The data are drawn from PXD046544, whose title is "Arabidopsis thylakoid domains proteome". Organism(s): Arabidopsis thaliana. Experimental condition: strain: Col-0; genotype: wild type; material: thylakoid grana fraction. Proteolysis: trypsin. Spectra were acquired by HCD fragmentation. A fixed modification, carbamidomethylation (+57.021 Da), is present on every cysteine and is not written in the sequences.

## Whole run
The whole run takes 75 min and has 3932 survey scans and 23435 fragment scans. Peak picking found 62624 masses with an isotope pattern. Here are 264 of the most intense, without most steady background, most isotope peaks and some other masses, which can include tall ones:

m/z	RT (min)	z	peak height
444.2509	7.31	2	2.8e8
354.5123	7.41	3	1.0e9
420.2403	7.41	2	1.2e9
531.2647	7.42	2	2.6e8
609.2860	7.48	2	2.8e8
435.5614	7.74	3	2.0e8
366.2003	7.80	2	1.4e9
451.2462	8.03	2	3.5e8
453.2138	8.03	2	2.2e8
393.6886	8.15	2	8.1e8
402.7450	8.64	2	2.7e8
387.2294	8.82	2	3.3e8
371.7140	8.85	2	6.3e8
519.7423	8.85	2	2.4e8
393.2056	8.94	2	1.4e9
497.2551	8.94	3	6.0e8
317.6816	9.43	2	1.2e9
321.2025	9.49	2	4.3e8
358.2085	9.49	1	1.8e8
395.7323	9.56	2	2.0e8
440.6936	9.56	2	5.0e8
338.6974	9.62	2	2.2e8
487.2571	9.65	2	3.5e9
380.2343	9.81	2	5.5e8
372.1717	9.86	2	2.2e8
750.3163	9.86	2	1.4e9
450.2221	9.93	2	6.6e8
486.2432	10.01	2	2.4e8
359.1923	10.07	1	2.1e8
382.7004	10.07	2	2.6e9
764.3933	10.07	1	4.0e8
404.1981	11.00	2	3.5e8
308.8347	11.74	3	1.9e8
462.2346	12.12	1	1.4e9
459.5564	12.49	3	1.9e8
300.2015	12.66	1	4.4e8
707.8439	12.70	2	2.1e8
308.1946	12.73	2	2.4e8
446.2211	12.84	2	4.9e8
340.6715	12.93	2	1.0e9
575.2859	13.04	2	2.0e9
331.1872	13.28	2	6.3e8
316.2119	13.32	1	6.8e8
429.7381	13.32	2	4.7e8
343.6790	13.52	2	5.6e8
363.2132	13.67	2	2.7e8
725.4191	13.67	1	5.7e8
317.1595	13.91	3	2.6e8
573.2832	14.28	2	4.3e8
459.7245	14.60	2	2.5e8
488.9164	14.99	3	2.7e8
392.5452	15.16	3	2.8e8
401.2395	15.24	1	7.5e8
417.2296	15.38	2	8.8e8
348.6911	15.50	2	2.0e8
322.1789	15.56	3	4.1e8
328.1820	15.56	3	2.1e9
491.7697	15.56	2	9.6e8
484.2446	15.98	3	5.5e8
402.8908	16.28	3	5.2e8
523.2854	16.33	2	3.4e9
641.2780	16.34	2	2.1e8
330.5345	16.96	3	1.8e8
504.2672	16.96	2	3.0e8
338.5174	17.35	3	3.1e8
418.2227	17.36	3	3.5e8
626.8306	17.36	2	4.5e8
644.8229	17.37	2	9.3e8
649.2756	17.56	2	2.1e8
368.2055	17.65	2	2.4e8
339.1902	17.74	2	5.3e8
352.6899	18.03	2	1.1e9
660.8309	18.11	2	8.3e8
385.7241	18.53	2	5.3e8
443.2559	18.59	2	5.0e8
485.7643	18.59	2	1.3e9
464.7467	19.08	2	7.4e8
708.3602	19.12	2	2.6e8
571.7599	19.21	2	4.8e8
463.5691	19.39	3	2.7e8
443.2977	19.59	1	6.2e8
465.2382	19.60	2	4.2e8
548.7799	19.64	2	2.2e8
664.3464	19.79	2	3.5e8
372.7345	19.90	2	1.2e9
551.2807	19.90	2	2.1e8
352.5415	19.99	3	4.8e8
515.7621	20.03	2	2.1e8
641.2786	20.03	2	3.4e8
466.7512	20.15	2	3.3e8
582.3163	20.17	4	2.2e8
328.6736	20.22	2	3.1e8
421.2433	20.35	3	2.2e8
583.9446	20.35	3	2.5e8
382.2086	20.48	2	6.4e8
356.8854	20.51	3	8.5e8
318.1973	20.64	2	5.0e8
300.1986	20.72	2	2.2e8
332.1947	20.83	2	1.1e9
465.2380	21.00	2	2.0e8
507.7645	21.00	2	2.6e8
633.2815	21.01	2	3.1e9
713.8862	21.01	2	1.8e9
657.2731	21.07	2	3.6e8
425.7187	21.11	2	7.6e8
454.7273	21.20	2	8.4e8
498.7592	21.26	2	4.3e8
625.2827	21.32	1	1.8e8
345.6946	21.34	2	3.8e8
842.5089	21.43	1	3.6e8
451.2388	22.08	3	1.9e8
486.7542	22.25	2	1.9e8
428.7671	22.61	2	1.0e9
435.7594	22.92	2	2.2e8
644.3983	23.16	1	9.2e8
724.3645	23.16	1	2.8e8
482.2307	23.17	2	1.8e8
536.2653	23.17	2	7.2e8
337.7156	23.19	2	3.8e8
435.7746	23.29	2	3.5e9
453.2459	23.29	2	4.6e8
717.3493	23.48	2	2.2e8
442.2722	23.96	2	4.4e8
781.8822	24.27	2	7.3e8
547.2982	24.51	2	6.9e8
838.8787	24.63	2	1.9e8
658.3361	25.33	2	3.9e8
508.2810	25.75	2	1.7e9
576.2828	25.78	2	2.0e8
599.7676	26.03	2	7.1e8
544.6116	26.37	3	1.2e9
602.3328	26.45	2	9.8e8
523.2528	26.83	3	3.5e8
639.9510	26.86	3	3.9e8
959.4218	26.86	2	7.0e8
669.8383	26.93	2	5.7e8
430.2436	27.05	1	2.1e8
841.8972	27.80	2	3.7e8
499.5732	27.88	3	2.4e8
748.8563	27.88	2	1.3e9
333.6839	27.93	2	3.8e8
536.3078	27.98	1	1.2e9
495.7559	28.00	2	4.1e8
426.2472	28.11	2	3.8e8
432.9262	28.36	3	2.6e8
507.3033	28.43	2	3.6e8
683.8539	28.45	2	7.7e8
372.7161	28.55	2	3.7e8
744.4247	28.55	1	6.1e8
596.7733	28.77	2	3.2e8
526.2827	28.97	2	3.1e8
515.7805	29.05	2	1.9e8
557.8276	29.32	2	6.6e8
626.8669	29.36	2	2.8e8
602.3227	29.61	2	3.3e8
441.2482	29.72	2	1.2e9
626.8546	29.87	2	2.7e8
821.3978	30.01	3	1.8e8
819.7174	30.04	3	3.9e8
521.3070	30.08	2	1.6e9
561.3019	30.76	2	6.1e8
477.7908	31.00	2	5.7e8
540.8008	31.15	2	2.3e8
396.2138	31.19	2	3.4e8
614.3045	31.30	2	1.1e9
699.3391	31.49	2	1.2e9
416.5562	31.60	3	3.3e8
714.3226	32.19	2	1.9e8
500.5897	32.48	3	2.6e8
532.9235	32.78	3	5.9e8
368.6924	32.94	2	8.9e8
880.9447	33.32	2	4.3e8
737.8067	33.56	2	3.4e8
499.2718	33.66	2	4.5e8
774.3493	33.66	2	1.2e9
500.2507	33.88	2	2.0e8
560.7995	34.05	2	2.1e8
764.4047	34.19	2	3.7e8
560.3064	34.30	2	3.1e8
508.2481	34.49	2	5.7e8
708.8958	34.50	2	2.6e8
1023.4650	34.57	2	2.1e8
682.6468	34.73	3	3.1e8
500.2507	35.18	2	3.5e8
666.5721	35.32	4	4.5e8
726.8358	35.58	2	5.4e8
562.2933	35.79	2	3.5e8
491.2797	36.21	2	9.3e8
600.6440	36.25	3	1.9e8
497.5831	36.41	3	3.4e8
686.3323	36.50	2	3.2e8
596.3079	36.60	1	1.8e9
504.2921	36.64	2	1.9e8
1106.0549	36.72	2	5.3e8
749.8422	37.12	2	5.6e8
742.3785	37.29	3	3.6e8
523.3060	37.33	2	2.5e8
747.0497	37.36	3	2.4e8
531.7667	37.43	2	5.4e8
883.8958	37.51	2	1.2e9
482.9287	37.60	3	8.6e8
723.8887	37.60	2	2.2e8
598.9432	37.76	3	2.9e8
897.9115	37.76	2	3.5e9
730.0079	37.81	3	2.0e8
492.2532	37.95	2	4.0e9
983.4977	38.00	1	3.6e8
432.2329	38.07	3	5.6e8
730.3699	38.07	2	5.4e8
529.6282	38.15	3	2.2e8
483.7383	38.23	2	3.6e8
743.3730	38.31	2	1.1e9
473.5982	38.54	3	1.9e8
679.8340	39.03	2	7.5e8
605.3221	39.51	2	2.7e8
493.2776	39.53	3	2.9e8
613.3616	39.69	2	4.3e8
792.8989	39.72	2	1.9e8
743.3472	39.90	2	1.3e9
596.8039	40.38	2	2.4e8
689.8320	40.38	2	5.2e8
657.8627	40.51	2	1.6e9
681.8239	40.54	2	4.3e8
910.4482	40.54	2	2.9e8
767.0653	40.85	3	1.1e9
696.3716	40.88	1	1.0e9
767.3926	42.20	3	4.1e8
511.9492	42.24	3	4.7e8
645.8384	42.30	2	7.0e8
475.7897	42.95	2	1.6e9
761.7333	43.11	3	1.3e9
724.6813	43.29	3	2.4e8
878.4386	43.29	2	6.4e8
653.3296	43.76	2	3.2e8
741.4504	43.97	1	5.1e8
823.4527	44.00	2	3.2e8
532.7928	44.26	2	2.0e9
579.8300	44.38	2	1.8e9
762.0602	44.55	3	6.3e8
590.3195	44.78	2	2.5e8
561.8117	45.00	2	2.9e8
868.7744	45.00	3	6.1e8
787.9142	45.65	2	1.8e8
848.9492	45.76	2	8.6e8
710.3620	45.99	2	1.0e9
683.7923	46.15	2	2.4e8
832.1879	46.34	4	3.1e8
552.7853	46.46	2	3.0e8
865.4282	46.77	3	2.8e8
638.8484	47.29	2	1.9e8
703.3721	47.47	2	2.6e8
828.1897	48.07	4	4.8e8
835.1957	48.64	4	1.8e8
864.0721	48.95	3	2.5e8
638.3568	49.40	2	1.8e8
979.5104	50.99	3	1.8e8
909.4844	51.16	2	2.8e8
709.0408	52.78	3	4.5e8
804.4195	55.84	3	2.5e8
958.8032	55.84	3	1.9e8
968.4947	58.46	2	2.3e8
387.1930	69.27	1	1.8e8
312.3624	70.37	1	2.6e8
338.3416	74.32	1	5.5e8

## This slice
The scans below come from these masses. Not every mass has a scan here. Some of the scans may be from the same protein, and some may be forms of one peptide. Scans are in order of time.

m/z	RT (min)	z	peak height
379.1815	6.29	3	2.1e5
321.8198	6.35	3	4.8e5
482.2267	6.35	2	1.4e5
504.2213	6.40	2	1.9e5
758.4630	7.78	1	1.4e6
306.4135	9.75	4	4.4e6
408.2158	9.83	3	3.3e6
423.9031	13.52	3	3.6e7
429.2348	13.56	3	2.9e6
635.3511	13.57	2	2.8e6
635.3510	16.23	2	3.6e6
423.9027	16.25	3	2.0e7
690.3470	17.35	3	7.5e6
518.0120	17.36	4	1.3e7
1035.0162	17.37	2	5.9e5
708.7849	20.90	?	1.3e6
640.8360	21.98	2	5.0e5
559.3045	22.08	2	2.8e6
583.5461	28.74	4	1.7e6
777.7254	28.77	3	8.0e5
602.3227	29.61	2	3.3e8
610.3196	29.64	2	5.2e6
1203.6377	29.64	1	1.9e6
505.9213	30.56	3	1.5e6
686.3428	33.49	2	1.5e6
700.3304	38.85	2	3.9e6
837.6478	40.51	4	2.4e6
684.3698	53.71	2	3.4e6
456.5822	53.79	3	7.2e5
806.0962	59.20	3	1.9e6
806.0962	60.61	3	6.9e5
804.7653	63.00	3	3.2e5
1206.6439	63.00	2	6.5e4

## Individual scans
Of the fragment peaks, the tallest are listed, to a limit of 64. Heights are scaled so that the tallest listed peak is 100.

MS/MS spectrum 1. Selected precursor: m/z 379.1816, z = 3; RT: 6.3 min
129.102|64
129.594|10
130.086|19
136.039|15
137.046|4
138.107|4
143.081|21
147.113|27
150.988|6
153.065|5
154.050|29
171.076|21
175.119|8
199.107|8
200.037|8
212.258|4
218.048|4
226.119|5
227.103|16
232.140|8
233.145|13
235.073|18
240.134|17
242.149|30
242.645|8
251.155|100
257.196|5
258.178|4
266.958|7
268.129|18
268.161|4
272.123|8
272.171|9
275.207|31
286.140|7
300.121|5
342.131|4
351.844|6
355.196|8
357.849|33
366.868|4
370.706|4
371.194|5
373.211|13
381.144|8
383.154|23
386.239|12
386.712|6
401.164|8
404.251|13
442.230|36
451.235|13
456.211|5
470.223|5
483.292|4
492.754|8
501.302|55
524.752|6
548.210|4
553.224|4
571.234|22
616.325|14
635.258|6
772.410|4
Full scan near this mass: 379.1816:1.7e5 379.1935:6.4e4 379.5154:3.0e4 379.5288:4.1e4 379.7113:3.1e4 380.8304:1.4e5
Top candidate: SM[Oxidation]EK[Formyl]DPEKK
Confidence: strong
Source protein: Chlorophyll a-b binding protein 6, chloroplastic (LHCA1, Q01667)
Fragment assignments: 147.113 y1, 275.207 y2, 138.107 y2^2+, 404.251 y3, 501.302 y4, 251.155 y4^2+, 616.325 y5, 772.410 y6, 386.712 y6^2+, 451.235 y7^2+, 524.752 y8^2+, 235.073 b2, 129.102 y1-H2O, 130.086 y1-NH3, 257.196 y2-H2O, 258.178 y2-NH3, 129.594 y2-NH3^2+, 386.239 y3-H2O, 483.292 y4-H2O, 242.149 y4-H2O^2+, 242.645 y4-NH3^2+, 442.230 y7-H2O^2+, 492.754 y8-CH4SO^2+, 171.076 b2-CH4SO, 300.121 b3-CH4SO, 456.211 b4-CH4SO, 571.234 b5-CH4SO, 357.849 precursor-CH4SO^3+, 199.107 int PE-CO, 227.103 int PE, 268.129 int EK[Formyl]-H2O, 272.123 int K[Formyl]D, 286.140 int EK[Formyl], 342.131 int DPE, 355.196 int PEK, 383.154 int EK[Formyl]D-H2O, 401.164 int EK[Formyl]D, 470.223 int DPEK

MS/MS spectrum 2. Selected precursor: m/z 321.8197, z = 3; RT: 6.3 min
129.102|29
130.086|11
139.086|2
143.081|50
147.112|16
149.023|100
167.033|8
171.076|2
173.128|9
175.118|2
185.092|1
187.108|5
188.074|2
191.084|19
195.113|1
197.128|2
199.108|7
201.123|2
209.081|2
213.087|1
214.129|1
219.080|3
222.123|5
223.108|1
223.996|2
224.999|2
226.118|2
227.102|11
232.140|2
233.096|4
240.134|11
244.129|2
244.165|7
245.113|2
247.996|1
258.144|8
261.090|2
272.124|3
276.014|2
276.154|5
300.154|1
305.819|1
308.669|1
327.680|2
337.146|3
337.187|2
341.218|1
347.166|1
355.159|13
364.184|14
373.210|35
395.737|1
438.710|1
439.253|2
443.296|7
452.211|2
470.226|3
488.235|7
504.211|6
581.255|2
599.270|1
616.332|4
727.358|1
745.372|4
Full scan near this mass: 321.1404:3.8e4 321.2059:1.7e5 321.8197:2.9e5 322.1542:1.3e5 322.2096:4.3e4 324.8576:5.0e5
Top candidate: SMEKDPEK
Confidence: very strong
Source protein: Chlorophyll a-b binding protein 6, chloroplastic (LHCA1, Q01667)
Fragment assignments: 147.112 y1, 276.154 y2, 373.210 y3, 187.108 y3^2+, 488.235 y4, 616.332 y5, 308.669 y5^2+, 745.372 y6, 438.710 y7^2+, 219.080 b2, 129.102 y1-H2O, 130.086 y1-NH3, 258.144 y2-H2O, 470.226 y4-H2O, 300.154 y5-NH3^2+, 727.358 y6-H2O, 364.184 y6-H2O^2+, 191.084 a2, 504.211 int MEKD

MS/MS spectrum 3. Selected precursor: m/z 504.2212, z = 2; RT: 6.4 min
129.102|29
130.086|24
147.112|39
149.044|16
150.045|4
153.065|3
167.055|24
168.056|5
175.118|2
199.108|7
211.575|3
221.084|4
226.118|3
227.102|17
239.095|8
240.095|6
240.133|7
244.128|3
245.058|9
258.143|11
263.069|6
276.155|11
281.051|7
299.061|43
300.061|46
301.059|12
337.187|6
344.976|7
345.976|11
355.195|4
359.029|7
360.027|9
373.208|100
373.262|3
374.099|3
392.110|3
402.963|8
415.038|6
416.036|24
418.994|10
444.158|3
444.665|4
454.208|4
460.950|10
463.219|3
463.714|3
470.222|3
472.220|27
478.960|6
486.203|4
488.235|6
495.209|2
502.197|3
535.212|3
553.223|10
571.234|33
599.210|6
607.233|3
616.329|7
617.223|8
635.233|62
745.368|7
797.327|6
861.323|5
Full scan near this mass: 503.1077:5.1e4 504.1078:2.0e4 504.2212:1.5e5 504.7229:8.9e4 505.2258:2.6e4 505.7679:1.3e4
Relative to scan 1, the neutral mass is about 128.10 Da lighter. Shared peaks include that scan's y1. Shifted by that mass: scan 1's y3 to 276.155 (y2 here), y4 to 373.208 (y3 here), y5 to 488.235 (y4 here).
Top candidate: [Formyl]-SM[Oxidation]EKDPEK
Confidence: strong
Source protein: Chlorophyll a-b binding protein 6, chloroplastic (LHCA1, Q01667)
Fragment assignments: 147.112 y1, 276.155 y2, 373.208 y3, 488.235 y4, 616.329 y5, 745.368 y6, 263.069 b2, 392.110 b3, 635.233 b5, 861.323 b7, 129.102 y1-H2O, 130.086 y1-NH3, 258.143 y2-H2O, 355.195 y3-H2O, 470.222 y4-H2O, 245.058 b2-H2O, 374.099 b3-H2O, 502.197 b4-H2O, 571.234 b5-CH4SO, 617.223 b5-H2O, 797.327 b7-CH4SO, 472.220 precursor-CH4SO^2+, 495.209 precursor-H2O^2+, 199.108 int PE-CO, 227.102 int PE, 244.128 int KD

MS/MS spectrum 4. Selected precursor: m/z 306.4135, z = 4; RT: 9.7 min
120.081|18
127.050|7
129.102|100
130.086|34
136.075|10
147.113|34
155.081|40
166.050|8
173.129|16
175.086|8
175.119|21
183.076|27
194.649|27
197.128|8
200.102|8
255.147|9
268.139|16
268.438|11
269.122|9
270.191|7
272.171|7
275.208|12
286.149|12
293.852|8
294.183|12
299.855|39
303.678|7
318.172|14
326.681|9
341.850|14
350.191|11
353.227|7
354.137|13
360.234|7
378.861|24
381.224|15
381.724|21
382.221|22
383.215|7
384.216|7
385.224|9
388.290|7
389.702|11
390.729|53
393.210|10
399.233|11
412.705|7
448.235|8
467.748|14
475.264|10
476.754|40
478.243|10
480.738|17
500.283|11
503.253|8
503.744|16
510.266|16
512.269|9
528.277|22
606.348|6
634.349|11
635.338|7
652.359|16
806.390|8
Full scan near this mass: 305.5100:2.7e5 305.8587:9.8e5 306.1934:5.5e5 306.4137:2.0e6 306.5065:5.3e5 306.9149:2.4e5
Top candidate: AQAGDKRW[Oxidation]FK
Confidence: moderate
Source protein: Oxygen-evolving enhancer protein 2-1, chloroplastic (PSBP1, Q42029) (or a close relative), if the peptide is right
Fragment assignments: 147.113 y1, 294.183 y2, 652.359 y4, 326.681 y4^2+, 390.729 y5^2+, 448.235 y6^2+, 476.754 y7^2+, 318.172 y7^3+, 512.269 y8^2+, 341.850 y8^3+, 200.102 b2, 286.149 b6^2+, 129.102 y1-H2O, 130.086 y1-NH3, 478.243 y3-H2O, 634.349 y4-H2O, 635.338 y4-NH3, 382.221 y5-NH3^2+, 467.748 y7-H2O^2+, 183.076 b2-NH3, 120.081 imm. F

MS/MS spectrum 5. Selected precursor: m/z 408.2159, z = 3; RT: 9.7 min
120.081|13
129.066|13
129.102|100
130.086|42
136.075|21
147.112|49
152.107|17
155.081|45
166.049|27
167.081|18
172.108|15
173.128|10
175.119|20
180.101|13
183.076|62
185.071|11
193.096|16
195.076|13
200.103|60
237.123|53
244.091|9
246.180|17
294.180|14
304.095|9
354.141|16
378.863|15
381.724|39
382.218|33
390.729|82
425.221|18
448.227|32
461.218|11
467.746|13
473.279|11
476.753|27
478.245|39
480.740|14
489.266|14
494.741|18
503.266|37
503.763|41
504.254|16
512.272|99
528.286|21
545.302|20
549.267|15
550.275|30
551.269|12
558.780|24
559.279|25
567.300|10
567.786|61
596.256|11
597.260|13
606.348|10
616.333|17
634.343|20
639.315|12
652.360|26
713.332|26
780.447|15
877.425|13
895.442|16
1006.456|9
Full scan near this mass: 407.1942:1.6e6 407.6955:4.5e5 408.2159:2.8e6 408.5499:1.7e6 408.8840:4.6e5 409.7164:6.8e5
Top candidate: AQAGDKRW[Oxidation]FK
Confidence: moderate
Source protein: Oxygen-evolving enhancer protein 2-1, chloroplastic (PSBP1, Q42029) (or a close relative), if the peptide is right
Fragment assignments: 147.112 y1, 294.180 y2, 652.360 y4, 780.447 y5, 390.729 y5^2+, 476.753 y7^2+, 512.272 y8^2+, 200.103 b2, 129.102 y1-H2O, 130.086 y1-NH3, 478.245 y3-H2O, 634.343 y4-H2O, 382.218 y5-NH3^2+, 467.746 y7-H2O^2+, 503.266 y8-H2O^2+, 503.763 y8-NH3^2+, 567.300 y9-H2O^2+, 567.786 y9-NH3^2+, 183.076 b2-NH3, 172.108 a2, 129.066 int AG, 244.091 int AGD, 120.081 imm. F

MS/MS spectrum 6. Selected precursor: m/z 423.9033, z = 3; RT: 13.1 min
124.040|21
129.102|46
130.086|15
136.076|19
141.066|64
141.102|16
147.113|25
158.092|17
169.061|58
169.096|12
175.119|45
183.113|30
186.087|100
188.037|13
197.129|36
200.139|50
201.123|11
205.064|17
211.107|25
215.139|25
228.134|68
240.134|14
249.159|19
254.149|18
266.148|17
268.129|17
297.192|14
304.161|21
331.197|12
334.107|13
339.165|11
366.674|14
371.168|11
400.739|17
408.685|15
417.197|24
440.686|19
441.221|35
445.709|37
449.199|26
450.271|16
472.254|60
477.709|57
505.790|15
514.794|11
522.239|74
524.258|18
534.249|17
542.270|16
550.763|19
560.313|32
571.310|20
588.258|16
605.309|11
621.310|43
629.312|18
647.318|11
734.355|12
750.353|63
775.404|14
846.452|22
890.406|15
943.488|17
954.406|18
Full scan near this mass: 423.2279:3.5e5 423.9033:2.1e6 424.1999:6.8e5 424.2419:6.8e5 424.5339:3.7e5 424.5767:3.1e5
Top candidate: VQVPAKW[Oxidation]NPSK
Confidence: moderate
Source protein: Oxygen-evolving enhancer protein 2-1, chloroplastic (PSBP1, Q42029), if the peptide is right
Fragment assignments: 147.113 y1, 331.197 y3, 647.318 y5, 775.404 y6, 846.452 y7, 943.488 y8, 472.254 y8^2+, 228.134 b2, 129.102 y1-H2O, 130.086 y1-NH3, 629.312 y5-H2O, 211.107 b2-NH3, 200.139 a2, 297.192 int PAK, 542.270 int KW[Oxidation]NP

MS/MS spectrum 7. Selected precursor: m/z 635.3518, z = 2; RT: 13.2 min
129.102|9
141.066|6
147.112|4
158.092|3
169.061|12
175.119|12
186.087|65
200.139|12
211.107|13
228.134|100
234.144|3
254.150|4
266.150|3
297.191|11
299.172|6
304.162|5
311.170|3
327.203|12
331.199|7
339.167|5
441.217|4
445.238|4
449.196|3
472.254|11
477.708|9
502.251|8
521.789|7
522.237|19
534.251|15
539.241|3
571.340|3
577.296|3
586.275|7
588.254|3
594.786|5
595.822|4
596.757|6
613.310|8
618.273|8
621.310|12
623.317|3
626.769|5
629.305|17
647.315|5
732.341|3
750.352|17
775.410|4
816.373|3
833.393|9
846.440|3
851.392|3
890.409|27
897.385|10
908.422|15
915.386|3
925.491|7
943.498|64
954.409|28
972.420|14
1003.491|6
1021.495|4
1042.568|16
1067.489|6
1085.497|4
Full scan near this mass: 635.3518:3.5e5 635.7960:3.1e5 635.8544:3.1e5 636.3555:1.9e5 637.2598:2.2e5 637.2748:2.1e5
Top candidate: VQVPAKW[Oxidation]NPSK
Confidence: strong
Source protein: Oxygen-evolving enhancer protein 2-1, chloroplastic (PSBP1, Q42029)
Fragment assignments: 147.112 y1, 234.144 y2, 331.199 y3, 445.238 y4, 647.315 y5, 775.410 y6, 846.440 y7, 943.498 y8, 472.254 y8^2+, 1042.568 y9, 521.789 y9^2+, 228.134 b2, 327.203 b3, 129.102 y1-H2O, 629.305 y5-H2O, 925.491 y8-H2O, 577.296 y10-NH3^2+, 211.107 b2-NH3, 200.139 a2, 297.191 int PAK, 613.310 int PAKW[Oxidation]N

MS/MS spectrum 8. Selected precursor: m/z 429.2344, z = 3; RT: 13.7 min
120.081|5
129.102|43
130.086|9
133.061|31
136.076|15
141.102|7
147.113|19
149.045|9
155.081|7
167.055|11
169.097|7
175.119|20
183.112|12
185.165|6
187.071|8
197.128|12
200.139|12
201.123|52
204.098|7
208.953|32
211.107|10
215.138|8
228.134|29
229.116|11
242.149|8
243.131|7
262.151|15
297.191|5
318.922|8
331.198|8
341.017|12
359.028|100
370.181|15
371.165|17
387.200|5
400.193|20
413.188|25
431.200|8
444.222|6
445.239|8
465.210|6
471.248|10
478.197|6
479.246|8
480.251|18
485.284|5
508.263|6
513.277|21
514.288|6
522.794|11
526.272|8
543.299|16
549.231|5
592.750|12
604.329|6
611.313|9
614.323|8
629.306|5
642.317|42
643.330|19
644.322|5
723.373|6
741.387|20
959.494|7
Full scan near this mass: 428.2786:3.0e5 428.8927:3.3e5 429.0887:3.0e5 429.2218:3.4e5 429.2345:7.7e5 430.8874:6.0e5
Top candidate: VQVPAKW[Dioxidation]NPSK
Confidence: weak
Source protein: Oxygen-evolving enhancer protein 2-1, chloroplastic (PSBP1, Q42029), if the peptide is right
Fragment assignments: 147.113 y1, 331.198 y3, 445.239 y4, 959.494 y8, 480.251 y8^2+, 228.134 b2, 129.102 y1-H2O, 130.086 y1-NH3, 387.200 y6-H2O^2+, 471.248 y8-H2O^2+, 211.107 b2-NH3, 200.139 a2

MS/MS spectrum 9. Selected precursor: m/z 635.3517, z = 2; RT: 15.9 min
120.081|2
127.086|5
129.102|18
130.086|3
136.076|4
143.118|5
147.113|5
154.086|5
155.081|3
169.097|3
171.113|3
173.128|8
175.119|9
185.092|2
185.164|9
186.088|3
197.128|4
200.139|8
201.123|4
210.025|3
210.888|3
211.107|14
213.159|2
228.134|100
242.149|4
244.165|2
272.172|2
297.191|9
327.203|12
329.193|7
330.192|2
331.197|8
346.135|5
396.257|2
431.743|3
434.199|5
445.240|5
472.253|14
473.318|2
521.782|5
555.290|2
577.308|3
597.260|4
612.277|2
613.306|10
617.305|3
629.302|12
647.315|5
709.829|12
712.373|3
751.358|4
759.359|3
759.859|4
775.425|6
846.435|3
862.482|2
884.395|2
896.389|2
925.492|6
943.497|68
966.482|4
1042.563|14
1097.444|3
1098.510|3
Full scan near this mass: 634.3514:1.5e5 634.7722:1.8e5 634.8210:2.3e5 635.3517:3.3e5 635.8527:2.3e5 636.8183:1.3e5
The same precursor as scan 7, but 3 min later. Recurring here: that scan's y3, y4, y5, y7, y8, y8^2+, y9 and y9^2+.
Top candidate: VQVPAKW[Oxidation]NPSK
Confidence: strong
Source protein: Oxygen-evolving enhancer protein 2-1, chloroplastic (PSBP1, Q42029)
Fragment assignments: 147.113 y1, 331.197 y3, 445.240 y4, 647.315 y5, 846.435 y7, 943.497 y8, 472.253 y8^2+, 1042.563 y9, 521.782 y9^2+, 228.134 b2, 327.203 b3, 129.102 y1-H2O, 130.086 y1-NH3, 629.302 y5-H2O, 925.492 y8-H2O, 577.308 y10-NH3^2+, 211.107 b2-NH3, 200.139 a2, 169.097 int PA, 185.092 int PS, 197.128 int VP, 297.191 int PAK, 396.257 int VPAK, 613.306 int PAKW[Oxidation]N

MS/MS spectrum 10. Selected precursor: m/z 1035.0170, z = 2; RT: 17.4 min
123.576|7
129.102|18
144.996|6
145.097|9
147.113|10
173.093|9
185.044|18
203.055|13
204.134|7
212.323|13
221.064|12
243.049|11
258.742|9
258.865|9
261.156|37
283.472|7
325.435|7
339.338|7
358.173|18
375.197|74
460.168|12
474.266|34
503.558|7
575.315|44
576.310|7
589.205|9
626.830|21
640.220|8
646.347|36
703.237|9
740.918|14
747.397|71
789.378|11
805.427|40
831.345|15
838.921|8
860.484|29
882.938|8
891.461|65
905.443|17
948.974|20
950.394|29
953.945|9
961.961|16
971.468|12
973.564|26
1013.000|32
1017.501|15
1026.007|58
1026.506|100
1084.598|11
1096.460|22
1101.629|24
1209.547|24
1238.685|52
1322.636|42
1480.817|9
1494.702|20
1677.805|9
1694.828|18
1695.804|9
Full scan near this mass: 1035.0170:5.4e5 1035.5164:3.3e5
Top candidate: TADGDEGGKHQLITATVNGGK
Confidence: very strong
Source protein: Oxygen-evolving enhancer protein 2-1, chloroplastic (PSBP1, Q42029) (or a close relative)
Fragment assignments: 147.113 y1, 204.134 y2, 261.156 y3, 375.197 y4, 474.266 y5, 575.315 y6, 646.347 y7, 747.397 y8, 860.484 y9, 973.564 y10, 1101.629 y11, 1238.685 y12, 1480.817 y15, 740.918 y15^2+, 805.427 y16^2+, 891.461 y18^2+, 948.974 y19^2+, 173.093 b2, 460.168 b5, 589.205 b6, 831.345 b9, 1096.460 b11, 1209.547 b12, 1322.636 b13, 1494.702 b15, 1694.828 b17, 961.961 b20^2+, 129.102 y1-H2O, 358.173 y4-NH3, 1084.598 y11-NH3, 882.938 y18-NH3^2+, 950.394 b10-H2O, 789.378 b16-H2O^2+, 1677.805 b17-NH3, 838.921 b17-H2O^2+, 145.097 a2, 1026.007 precursor-H2O^2+, 1026.506 precursor-NH3^2+

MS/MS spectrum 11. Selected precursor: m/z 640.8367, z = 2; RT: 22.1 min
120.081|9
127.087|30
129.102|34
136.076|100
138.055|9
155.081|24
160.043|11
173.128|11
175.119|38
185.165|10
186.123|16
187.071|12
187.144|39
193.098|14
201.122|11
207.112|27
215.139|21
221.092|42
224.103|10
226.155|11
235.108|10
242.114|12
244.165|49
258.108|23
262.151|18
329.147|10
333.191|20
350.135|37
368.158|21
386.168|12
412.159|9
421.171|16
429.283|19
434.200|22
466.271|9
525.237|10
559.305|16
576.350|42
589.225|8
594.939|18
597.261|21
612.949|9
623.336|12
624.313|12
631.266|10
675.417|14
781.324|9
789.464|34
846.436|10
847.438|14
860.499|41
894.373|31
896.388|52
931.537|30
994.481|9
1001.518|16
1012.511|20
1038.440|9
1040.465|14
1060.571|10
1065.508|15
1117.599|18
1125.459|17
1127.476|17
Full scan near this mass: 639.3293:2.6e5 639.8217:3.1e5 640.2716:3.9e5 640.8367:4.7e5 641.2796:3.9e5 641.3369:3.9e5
Top candidate: YGEAANVFGKPK
Confidence: very strong
Source protein: Oxygen-evolving enhancer protein 2-1, chloroplastic (PSBP1, Q42029)
Fragment assignments: 244.165 y2, 429.283 y4, 576.350 y5, 675.417 y6, 789.464 y7, 860.499 y8, 931.537 y9, 466.271 y9^2+, 1060.571 y10, 1117.599 y11, 559.305 y11^2+, 221.092 b2, 350.135 b3, 421.171 b4, 129.102 y1-H2O, 226.155 y2-H2O, 589.225 b6-NH3, 193.098 a2, 258.108 int GEA, 329.147 int GEAA, 333.191 int FGK, 386.168 int EAAN, 120.081 imm. F, 136.076 imm. Y

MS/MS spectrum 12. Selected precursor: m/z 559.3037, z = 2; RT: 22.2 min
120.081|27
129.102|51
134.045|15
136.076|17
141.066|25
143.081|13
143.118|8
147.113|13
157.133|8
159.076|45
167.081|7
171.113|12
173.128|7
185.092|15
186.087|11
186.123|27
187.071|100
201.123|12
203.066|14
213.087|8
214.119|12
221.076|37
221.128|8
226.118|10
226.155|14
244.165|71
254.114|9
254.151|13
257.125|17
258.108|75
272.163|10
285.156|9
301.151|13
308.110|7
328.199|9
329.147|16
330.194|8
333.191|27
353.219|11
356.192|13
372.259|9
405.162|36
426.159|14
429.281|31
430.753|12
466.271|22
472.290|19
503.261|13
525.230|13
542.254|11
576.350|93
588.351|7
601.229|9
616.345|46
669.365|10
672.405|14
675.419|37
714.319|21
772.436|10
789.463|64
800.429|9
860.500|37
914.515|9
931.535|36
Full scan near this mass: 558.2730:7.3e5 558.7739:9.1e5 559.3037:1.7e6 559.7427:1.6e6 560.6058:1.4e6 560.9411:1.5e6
Relative to scan 11, this peptide measures about 163.07 Da lighter. Shared peaks include that scan's y2, y4, y5, y6, y7, y8, y9 and y9^2+. Shifted by that mass: scan 11's b3 to 187.071 (b2 here), b4 to 258.108 (b3 here).
Top candidate: GEAANVFGKPK
Confidence: very strong
Source protein: Oxygen-evolving enhancer protein 2-1, chloroplastic (PSBP1, Q42029)
Fragment assignments: 147.113 y1, 244.165 y2, 372.259 y3, 429.281 y4, 576.350 y5, 675.419 y6, 789.463 y7, 860.500 y8, 430.753 y8^2+, 931.535 y9, 466.271 y9^2+, 187.071 b2, 258.108 b3, 329.147 b4, 542.254 b6, 129.102 y1-H2O, 226.155 y2-H2O, 772.436 y7-NH3, 914.515 y9-NH3, 426.159 b5-NH3, 525.230 b6-NH3, 159.076 a2, 301.151 a4, 143.081 int AA, 186.087 int AN, 186.123 int GK, 214.119 int NV, 257.125 int AAN, 285.156 int ANV, 333.191 int FGK, 356.192 int AANV, 120.081 imm. F

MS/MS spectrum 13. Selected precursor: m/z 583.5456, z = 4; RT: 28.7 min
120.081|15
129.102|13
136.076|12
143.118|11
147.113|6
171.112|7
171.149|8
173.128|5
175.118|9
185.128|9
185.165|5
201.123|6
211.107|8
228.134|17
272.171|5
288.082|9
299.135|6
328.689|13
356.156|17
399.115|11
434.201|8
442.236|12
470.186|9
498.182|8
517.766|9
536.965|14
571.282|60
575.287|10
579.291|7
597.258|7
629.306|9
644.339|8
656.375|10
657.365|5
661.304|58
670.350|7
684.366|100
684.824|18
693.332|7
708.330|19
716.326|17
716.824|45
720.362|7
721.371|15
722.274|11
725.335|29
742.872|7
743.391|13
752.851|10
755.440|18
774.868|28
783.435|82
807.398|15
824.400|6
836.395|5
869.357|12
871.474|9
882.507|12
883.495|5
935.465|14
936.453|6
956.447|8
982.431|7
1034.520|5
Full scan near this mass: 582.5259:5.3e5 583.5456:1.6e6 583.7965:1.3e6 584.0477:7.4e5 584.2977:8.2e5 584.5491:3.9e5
Top candidate: GRLDEIVVQGDDVQVEEM[Oxidation]RK
Confidence: very strong
Source protein: Protein COFACTOR ASSEMBLY OF COMPLEX C SUBUNIT B CCB1, chloroplastic (CCB1, Q9LSE4)
Fragment assignments: 147.113 y1, 579.291 y4, 708.330 y5, 807.398 y6, 935.465 y7, 1034.520 y8, 517.766 y8^2+, 575.287 y9^2+, 661.304 y11^2+, 725.335 y12^2+, 774.868 y13^2+, 824.400 y14^2+, 442.236 b4, 571.282 b5, 684.366 b6, 783.435 b7, 882.507 b8, 129.102 y1-H2O, 644.339 y5-CH4SO, 629.306 y11-CH4SO^2+, 693.332 y12-CH4SO^2+, 716.326 y12-H2O^2+, 716.824 y12-NH3^2+, 742.872 y13-CH4SO^2+, 936.453 y16-H2O^2+, 656.375 a6, 755.440 a7, 228.134 int VQ, 288.082 int GDD

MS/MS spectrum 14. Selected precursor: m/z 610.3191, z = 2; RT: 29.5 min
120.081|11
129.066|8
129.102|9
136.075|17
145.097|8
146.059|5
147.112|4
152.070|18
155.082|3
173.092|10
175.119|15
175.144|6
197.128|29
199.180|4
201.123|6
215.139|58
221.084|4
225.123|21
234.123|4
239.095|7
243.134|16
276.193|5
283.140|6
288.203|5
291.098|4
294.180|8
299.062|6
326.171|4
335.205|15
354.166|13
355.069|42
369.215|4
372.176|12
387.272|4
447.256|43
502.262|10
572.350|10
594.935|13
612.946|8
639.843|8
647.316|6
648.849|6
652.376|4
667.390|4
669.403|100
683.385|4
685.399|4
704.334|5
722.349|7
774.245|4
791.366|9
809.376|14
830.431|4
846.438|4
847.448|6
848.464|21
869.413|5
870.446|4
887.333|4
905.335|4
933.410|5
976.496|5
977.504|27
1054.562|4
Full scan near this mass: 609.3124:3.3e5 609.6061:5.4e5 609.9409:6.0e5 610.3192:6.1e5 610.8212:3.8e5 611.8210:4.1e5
Top candidate: unassigned

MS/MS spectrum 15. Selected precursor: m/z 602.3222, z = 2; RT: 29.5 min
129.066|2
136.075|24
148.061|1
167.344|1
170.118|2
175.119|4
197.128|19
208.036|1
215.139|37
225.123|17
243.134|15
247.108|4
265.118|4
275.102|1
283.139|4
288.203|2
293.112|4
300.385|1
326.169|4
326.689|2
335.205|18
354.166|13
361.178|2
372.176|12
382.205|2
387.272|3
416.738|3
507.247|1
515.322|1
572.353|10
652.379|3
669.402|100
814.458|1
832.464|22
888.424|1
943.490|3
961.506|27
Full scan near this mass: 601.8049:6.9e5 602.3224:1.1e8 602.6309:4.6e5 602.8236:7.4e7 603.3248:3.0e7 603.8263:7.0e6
Top candidate: EIEYPGQVLR
Confidence: very strong
Source protein: Oxygen-evolving enhancer protein 2-1, chloroplastic (PSBP1, Q42029)
Fragment assignments: 175.119 y1, 288.203 y2, 387.272 y3, 515.322 y4, 572.353 y5, 669.402 y6, 335.205 y6^2+, 832.464 y7, 416.738 y7^2+, 961.506 y8, 243.134 b2, 372.176 b3, 652.379 y6-NH3, 326.689 y6-NH3^2+, 943.490 y8-H2O, 225.123 b2-H2O, 354.166 b3-H2O, 215.139 a2, 265.118 int EY-CO, 275.102 int EY-H2O, 283.139 int PGQ, 293.112 int EY, 382.205 int PGQV, 136.075 imm. Y

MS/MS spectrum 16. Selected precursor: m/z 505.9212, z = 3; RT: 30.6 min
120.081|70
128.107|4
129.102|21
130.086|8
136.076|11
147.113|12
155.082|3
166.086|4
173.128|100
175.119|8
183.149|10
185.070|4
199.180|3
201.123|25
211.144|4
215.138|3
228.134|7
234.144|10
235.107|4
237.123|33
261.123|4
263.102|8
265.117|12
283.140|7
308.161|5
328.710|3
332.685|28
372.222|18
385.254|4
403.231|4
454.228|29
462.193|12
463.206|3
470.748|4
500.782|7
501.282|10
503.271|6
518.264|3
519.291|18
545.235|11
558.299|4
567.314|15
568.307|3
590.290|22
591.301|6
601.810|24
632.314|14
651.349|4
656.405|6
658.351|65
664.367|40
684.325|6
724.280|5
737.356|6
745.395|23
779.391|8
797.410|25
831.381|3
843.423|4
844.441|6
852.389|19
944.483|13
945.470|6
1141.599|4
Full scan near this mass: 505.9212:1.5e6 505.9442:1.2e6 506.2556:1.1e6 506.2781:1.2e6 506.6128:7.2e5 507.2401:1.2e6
Top candidate: KYP[Oxidation]GGAFDPLGYSK
Confidence: weak
Source protein: Chlorophyll a-b binding protein 6, chloroplastic (LHCA1, Q01667), if the peptide is right
Fragment assignments: 147.113 y1, 234.144 y2, 454.228 y4, 567.314 y5, 664.367 y6, 332.685 y6^2+, 779.391 y7, 590.290 b6, 737.356 b7, 852.389 b8, 129.102 y1-H2O, 130.086 y1-NH3, 120.081 imm. F, 136.076 imm. Y

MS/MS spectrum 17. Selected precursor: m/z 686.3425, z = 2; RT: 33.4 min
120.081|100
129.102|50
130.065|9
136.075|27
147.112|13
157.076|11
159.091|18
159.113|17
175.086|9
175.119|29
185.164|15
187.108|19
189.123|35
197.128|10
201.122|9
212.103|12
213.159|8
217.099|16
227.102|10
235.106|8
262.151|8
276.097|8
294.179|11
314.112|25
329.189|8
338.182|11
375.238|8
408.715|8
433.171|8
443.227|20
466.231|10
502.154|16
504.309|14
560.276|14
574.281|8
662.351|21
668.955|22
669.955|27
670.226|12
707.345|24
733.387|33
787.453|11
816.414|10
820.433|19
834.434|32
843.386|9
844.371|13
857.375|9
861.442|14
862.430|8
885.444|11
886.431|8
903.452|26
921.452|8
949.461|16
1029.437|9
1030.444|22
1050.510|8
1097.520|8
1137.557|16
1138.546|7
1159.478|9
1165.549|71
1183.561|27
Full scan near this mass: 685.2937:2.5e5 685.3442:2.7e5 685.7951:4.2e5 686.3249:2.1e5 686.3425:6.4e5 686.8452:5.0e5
Top candidate: KFVESAATSFS[Formyl]VA
Confidence: moderate
Lower-ranked matches: KFVESAATS[Formyl]FSVA - very weak
Source protein: Oxygen-evolving enhancer protein 2-1, chloroplastic (PSBP1, Q42029)
Fragment assignments, assuming the first: 189.123 y2, 375.238 b3, 662.351 b6, 733.387 b7, 834.434 b8, 1183.561 b11, 574.281 b5-NH3, 408.715 b8-H2O^2+, 903.452 b9-H2O, 1165.549 b11-H2O, 120.081 imm. F

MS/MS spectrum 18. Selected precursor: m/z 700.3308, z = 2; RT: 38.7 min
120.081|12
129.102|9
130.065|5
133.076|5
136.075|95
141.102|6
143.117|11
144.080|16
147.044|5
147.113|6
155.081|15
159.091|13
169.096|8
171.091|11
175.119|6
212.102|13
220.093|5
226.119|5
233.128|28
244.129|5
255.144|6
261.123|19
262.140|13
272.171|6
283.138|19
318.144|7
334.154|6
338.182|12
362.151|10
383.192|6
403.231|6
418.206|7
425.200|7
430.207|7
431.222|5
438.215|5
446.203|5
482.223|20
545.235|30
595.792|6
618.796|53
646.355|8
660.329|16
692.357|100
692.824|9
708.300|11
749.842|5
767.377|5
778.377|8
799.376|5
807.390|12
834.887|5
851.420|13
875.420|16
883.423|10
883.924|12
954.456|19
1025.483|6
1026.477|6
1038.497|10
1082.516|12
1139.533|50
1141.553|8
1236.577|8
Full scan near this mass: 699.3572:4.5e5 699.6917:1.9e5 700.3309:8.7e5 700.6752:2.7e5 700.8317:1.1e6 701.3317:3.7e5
Top candidate: YPGGAFDPLGYS[Formyl]K
Confidence: strong
Source protein: Chlorophyll a-b binding protein 6, chloroplastic (LHCA1, Q01667)
Fragment assignments: 147.113 y1, 262.140 y2, 425.200 y3, 482.223 y4, 692.357 y6, 807.390 y7, 954.456 y8, 1025.483 y9, 1082.516 y10, 1139.533 y11, 1236.577 y12, 618.796 y12^2+, 261.123 b2, 318.144 b3, 446.203 b5, 708.300 b7, 129.102 y1-H2O, 244.129 y2-H2O, 233.128 a2, 418.206 a5, 155.081 int PG, 212.102 int PGG, 283.138 int PGGA, 383.192 int DPLG, 430.207 int PGGAF, 545.235 int PGGAFD, 120.081 imm. F, 136.075 imm. Y, 1026.477 y9 isotope

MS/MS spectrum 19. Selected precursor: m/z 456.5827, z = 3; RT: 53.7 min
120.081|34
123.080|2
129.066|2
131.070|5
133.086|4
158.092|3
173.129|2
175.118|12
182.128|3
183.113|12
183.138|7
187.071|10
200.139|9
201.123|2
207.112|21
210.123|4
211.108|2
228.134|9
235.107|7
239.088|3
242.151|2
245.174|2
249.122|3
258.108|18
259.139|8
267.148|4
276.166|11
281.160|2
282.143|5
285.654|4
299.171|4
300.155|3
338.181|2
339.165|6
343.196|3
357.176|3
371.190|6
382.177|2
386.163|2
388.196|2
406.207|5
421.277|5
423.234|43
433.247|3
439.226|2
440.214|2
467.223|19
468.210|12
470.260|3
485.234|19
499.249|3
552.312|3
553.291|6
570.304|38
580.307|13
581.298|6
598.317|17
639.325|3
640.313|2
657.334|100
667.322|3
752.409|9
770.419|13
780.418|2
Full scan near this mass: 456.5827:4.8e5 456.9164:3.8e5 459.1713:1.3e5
Top candidate: QVAGEILSFFTR
Confidence: very strong
Source protein: Protein COFACTOR ASSEMBLY OF COMPLEX C SUBUNIT B CCB1, chloroplastic (CCB1, Q9LSE4)
Fragment assignments: 175.118 y1, 276.166 y2, 423.234 y3, 570.304 y4, 285.654 y4^2+, 657.334 y5, 770.419 y6, 228.134 b2, 299.171 b3, 485.234 b5, 598.317 b6, 158.092 y1-NH3, 259.139 y2-NH3, 406.207 y3-NH3, 639.325 y5-H2O, 640.313 y5-NH3, 752.409 y6-H2O, 433.247 y7-H2O^2+, 210.123 b2-H2O, 211.108 b2-NH3, 281.160 b3-H2O, 282.143 b3-NH3, 338.181 b4-H2O, 339.165 b4-NH3, 467.223 b5-H2O, 468.210 b5-NH3, 580.307 b6-H2O, 780.418 b8-H2O, 200.139 a2, 129.066 int AG, 173.129 int LS-CO, 183.113 int LS-H2O, 187.071 int GE, 201.123 int LS, 207.112 int SF-CO, 235.107 int SF, 249.122 int FT, 258.108 int AGE, 300.155 int GEI, 357.176 int VAGE, 371.190 int AGEI, 382.177 int SFF, 120.081 imm. F

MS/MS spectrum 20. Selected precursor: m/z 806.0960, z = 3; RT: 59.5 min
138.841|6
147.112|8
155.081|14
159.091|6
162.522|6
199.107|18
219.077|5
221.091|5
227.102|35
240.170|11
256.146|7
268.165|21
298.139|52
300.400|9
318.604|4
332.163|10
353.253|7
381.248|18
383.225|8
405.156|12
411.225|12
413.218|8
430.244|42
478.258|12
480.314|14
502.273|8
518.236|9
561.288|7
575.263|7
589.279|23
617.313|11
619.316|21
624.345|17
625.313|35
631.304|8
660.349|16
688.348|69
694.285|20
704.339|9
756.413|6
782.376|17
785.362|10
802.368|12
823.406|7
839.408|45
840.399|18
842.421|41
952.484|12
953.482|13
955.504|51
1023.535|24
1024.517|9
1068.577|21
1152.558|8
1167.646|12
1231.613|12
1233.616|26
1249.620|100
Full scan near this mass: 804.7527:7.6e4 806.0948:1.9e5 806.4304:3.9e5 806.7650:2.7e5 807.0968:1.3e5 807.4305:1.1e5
Top candidate: WAM[Oxidation]LAVPGILVPEALGYGNW[Oxidation]VK
Confidence: weak
Lower-ranked matches: W[Oxidation]AMLAVPGILVPEALGYGNW[Oxidation]VK - very weak
Source protein: Chlorophyll a-b binding protein 6, chloroplastic (LHCA1, Q01667), if the peptide is right
Fragment assignments, assuming the first: 147.112 y1, 619.316 y5, 782.376 y6, 839.408 y7, 952.484 y8, 1023.535 y9, 1152.558 y10, 1249.620 y11, 625.313 y11^2+, 405.156 b3, 518.236 b4, 589.279 b5, 688.348 b6, 842.421 b8, 955.504 b9, 1068.577 b10, 1167.646 b11, 430.244 y3-H2O, 1231.613 y11-H2O, 624.345 b6-CH4SO, 660.349 a6, 155.081 int PG, 199.107 int PE-CO, 219.077 int AM[Oxidation], 221.091 int GY, 227.102 int PE, 268.165 int AVP, 298.139 int PEA, 332.163 int AM[Oxidation]L, 381.248 int LAVP, 411.225 int PEAL, 480.314 int PGILV, 631.304 int PEALGY, 159.091 imm. W, 953.482 y8 isotope

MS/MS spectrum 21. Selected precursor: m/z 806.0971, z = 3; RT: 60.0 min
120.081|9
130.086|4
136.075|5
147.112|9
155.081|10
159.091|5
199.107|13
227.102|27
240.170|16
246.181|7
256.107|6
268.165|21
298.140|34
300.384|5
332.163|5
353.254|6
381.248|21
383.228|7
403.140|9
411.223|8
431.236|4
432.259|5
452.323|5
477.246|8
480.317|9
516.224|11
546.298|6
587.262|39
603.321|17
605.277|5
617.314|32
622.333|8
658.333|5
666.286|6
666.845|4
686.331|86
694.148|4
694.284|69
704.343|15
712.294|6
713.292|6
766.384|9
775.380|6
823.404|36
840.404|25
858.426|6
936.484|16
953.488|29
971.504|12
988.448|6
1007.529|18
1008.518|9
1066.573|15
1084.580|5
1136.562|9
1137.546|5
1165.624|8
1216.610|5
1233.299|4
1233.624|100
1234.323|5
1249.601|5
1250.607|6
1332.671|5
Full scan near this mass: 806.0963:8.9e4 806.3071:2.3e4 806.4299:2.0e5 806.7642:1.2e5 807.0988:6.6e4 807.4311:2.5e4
Top candidate: W[Oxidation]AM[Oxidation]LAVPGILVPEALGYGNWVK
Confidence: moderate
Source protein: Chlorophyll a-b binding protein 6, chloroplastic (LHCA1, Q01667), if the peptide is right
Fragment assignments: 147.112 y1, 246.181 y2, 432.259 y3, 546.298 y4, 603.321 y5, 766.384 y6, 823.404 y7, 936.484 y8, 1007.529 y9, 1136.562 y10, 1233.624 y11, 617.314 y11^2+, 1332.671 y12, 666.845 y12^2+, 605.277 b5, 704.343 b6, 858.426 b8, 971.504 b9, 1084.580 b10, 130.086 y1-NH3, 1216.610 y11-NH3, 658.333 y12-NH3^2+, 256.107 b2-H2O, 403.140 b3-H2O, 516.224 b4-H2O, 587.262 b5-H2O, 686.331 b6-H2O, 840.404 b8-H2O, 953.488 b9-H2O, 1066.573 b10-H2O, 1165.624 b11-H2O, 155.081 int PG, 199.107 int PE-CO, 227.102 int PE, 268.165 int AVP, 298.140 int PEA, 332.163 int AM[Oxidation]L, 381.248 int LAVP, 411.223 int PEAL, 480.317 int PGILV, 136.075 imm. Y, 159.091 imm. W

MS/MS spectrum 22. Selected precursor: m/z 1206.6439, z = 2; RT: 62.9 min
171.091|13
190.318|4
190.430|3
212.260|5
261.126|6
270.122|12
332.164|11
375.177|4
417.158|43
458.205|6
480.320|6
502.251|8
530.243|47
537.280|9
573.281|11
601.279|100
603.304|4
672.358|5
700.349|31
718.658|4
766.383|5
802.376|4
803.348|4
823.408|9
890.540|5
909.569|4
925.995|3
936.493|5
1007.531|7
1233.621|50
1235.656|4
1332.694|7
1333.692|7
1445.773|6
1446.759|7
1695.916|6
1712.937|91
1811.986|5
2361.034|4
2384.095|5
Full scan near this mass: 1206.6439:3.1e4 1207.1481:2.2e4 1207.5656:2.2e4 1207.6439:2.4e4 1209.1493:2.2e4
Top candidate: [Formyl]-WAMLAVPGILVPEALGYGNWVK
Confidence: strong
Source protein: Chlorophyll a-b binding protein 6, chloroplastic (LHCA1, Q01667)
Fragment assignments: 766.383 y6, 823.408 y7, 936.493 y8, 1007.531 y9, 1233.621 y11, 1332.694 y12, 1445.773 y13, 1712.937 y16, 1811.986 y17, 417.158 b3, 530.243 b4, 601.279 b5, 700.349 b6, 1695.916 y16-NH3, 502.251 a4, 573.281 a5, 480.320 int PGILV, 1333.692 y12 isotope

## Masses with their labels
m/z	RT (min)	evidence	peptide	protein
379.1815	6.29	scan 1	SM[Oxidation]EK[Formyl]DPEKK	LHCA1
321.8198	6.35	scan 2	SMEKDPEK	LHCA1
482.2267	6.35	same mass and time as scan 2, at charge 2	SMEKDPEK	LHCA1
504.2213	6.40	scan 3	[Formyl]-SM[Oxidation]EKDPEK	LHCA1
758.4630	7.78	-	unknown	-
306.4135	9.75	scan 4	AQAGDKRW[Oxidation]FK (uncertain)	PSBP1 (or a close relative), if the peptide is right
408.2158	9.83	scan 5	AQAGDKRW[Oxidation]FK (uncertain)	PSBP1 (or a close relative), if the peptide is right
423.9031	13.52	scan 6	VQVPAKW[Oxidation]NPSK (uncertain)	PSBP1, if the peptide is right
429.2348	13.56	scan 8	VQVPAKW[Dioxidation]NPSK (only a guess)	PSBP1, if the peptide is right
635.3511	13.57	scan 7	VQVPAKW[Oxidation]NPSK	PSBP1
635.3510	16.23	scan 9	VQVPAKW[Oxidation]NPSK	PSBP1
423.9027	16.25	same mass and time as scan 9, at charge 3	VQVPAKW[Oxidation]NPSK	PSBP1
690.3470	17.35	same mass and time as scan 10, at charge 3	TADGDEGGKHQLITATVNGGK	PSBP1 (or a close relative)
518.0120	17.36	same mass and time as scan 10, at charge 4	TADGDEGGKHQLITATVNGGK	PSBP1 (or a close relative)
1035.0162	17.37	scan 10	TADGDEGGKHQLITATVNGGK	PSBP1 (or a close relative)
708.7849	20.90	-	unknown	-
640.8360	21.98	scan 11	YGEAANVFGKPK	PSBP1
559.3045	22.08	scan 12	GEAANVFGKPK	PSBP1
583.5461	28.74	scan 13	GRLDEIVVQGDDVQVEEM[Oxidation]RK	CCB1
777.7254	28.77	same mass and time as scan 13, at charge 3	GRLDEIVVQGDDVQVEEM[Oxidation]RK	CCB1
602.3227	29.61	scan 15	EIEYPGQVLR	PSBP1
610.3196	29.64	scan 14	unknown	-
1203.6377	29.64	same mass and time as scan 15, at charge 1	EIEYPGQVLR	PSBP1
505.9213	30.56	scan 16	KYP[Oxidation]GGAFDPLGYSK (only a guess)	LHCA1, if the peptide is right
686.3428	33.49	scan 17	KFVESAATSFS[Formyl]VA (site uncertain)	PSBP1
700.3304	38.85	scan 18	YPGGAFDPLGYS[Formyl]K	LHCA1
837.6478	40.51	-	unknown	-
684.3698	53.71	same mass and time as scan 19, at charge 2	QVAGEILSFFTR	CCB1
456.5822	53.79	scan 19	QVAGEILSFFTR	CCB1
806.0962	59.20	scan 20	WAM[Oxidation]LAVPGILVPEALGYGNW[Oxidation]VK (uncertain)	LHCA1, if the peptide is right
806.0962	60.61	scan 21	W[Oxidation]AM[Oxidation]LAVPGILVPEALGYGNWVK (uncertain)	LHCA1, if the peptide is right
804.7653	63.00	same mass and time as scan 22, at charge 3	[Formyl]-WAMLAVPGILVPEALGYGNWVK	LHCA1
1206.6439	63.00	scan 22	[Formyl]-WAMLAVPGILVPEALGYGNWVK	LHCA1

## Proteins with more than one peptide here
- Scans 1, 2, 3, 18 and 22: 4 peptides of Chlorophyll a-b binding protein 6, chloroplastic (LHCA1, Q01667). These scans cover residues 93-114, 157-165 and 167-179 of its 241 residues. Scans 16, 20 and 21 may belong here too.
- Scans 7, 9, 10, 11, 12, 15 and 17: 6 peptides of Oxygen-evolving enhancer protein 2-1, chloroplastic (PSBP1, Q42029). These scans cover residues 79-90, 105-125, 212-232 and 251-263 of its 263 residues. 1 of the peptides could also come from a close relative. Scans 4, 5, 6 and 8 may belong here too.
- Scans 13 and 19: 2 peptides of Protein COFACTOR ASSEMBLY OF COMPLEX C SUBUNIT B CCB1, chloroplastic (CCB1, Q9LSE4). These scans cover residues 129-140 and 228-247 of its 267 residues.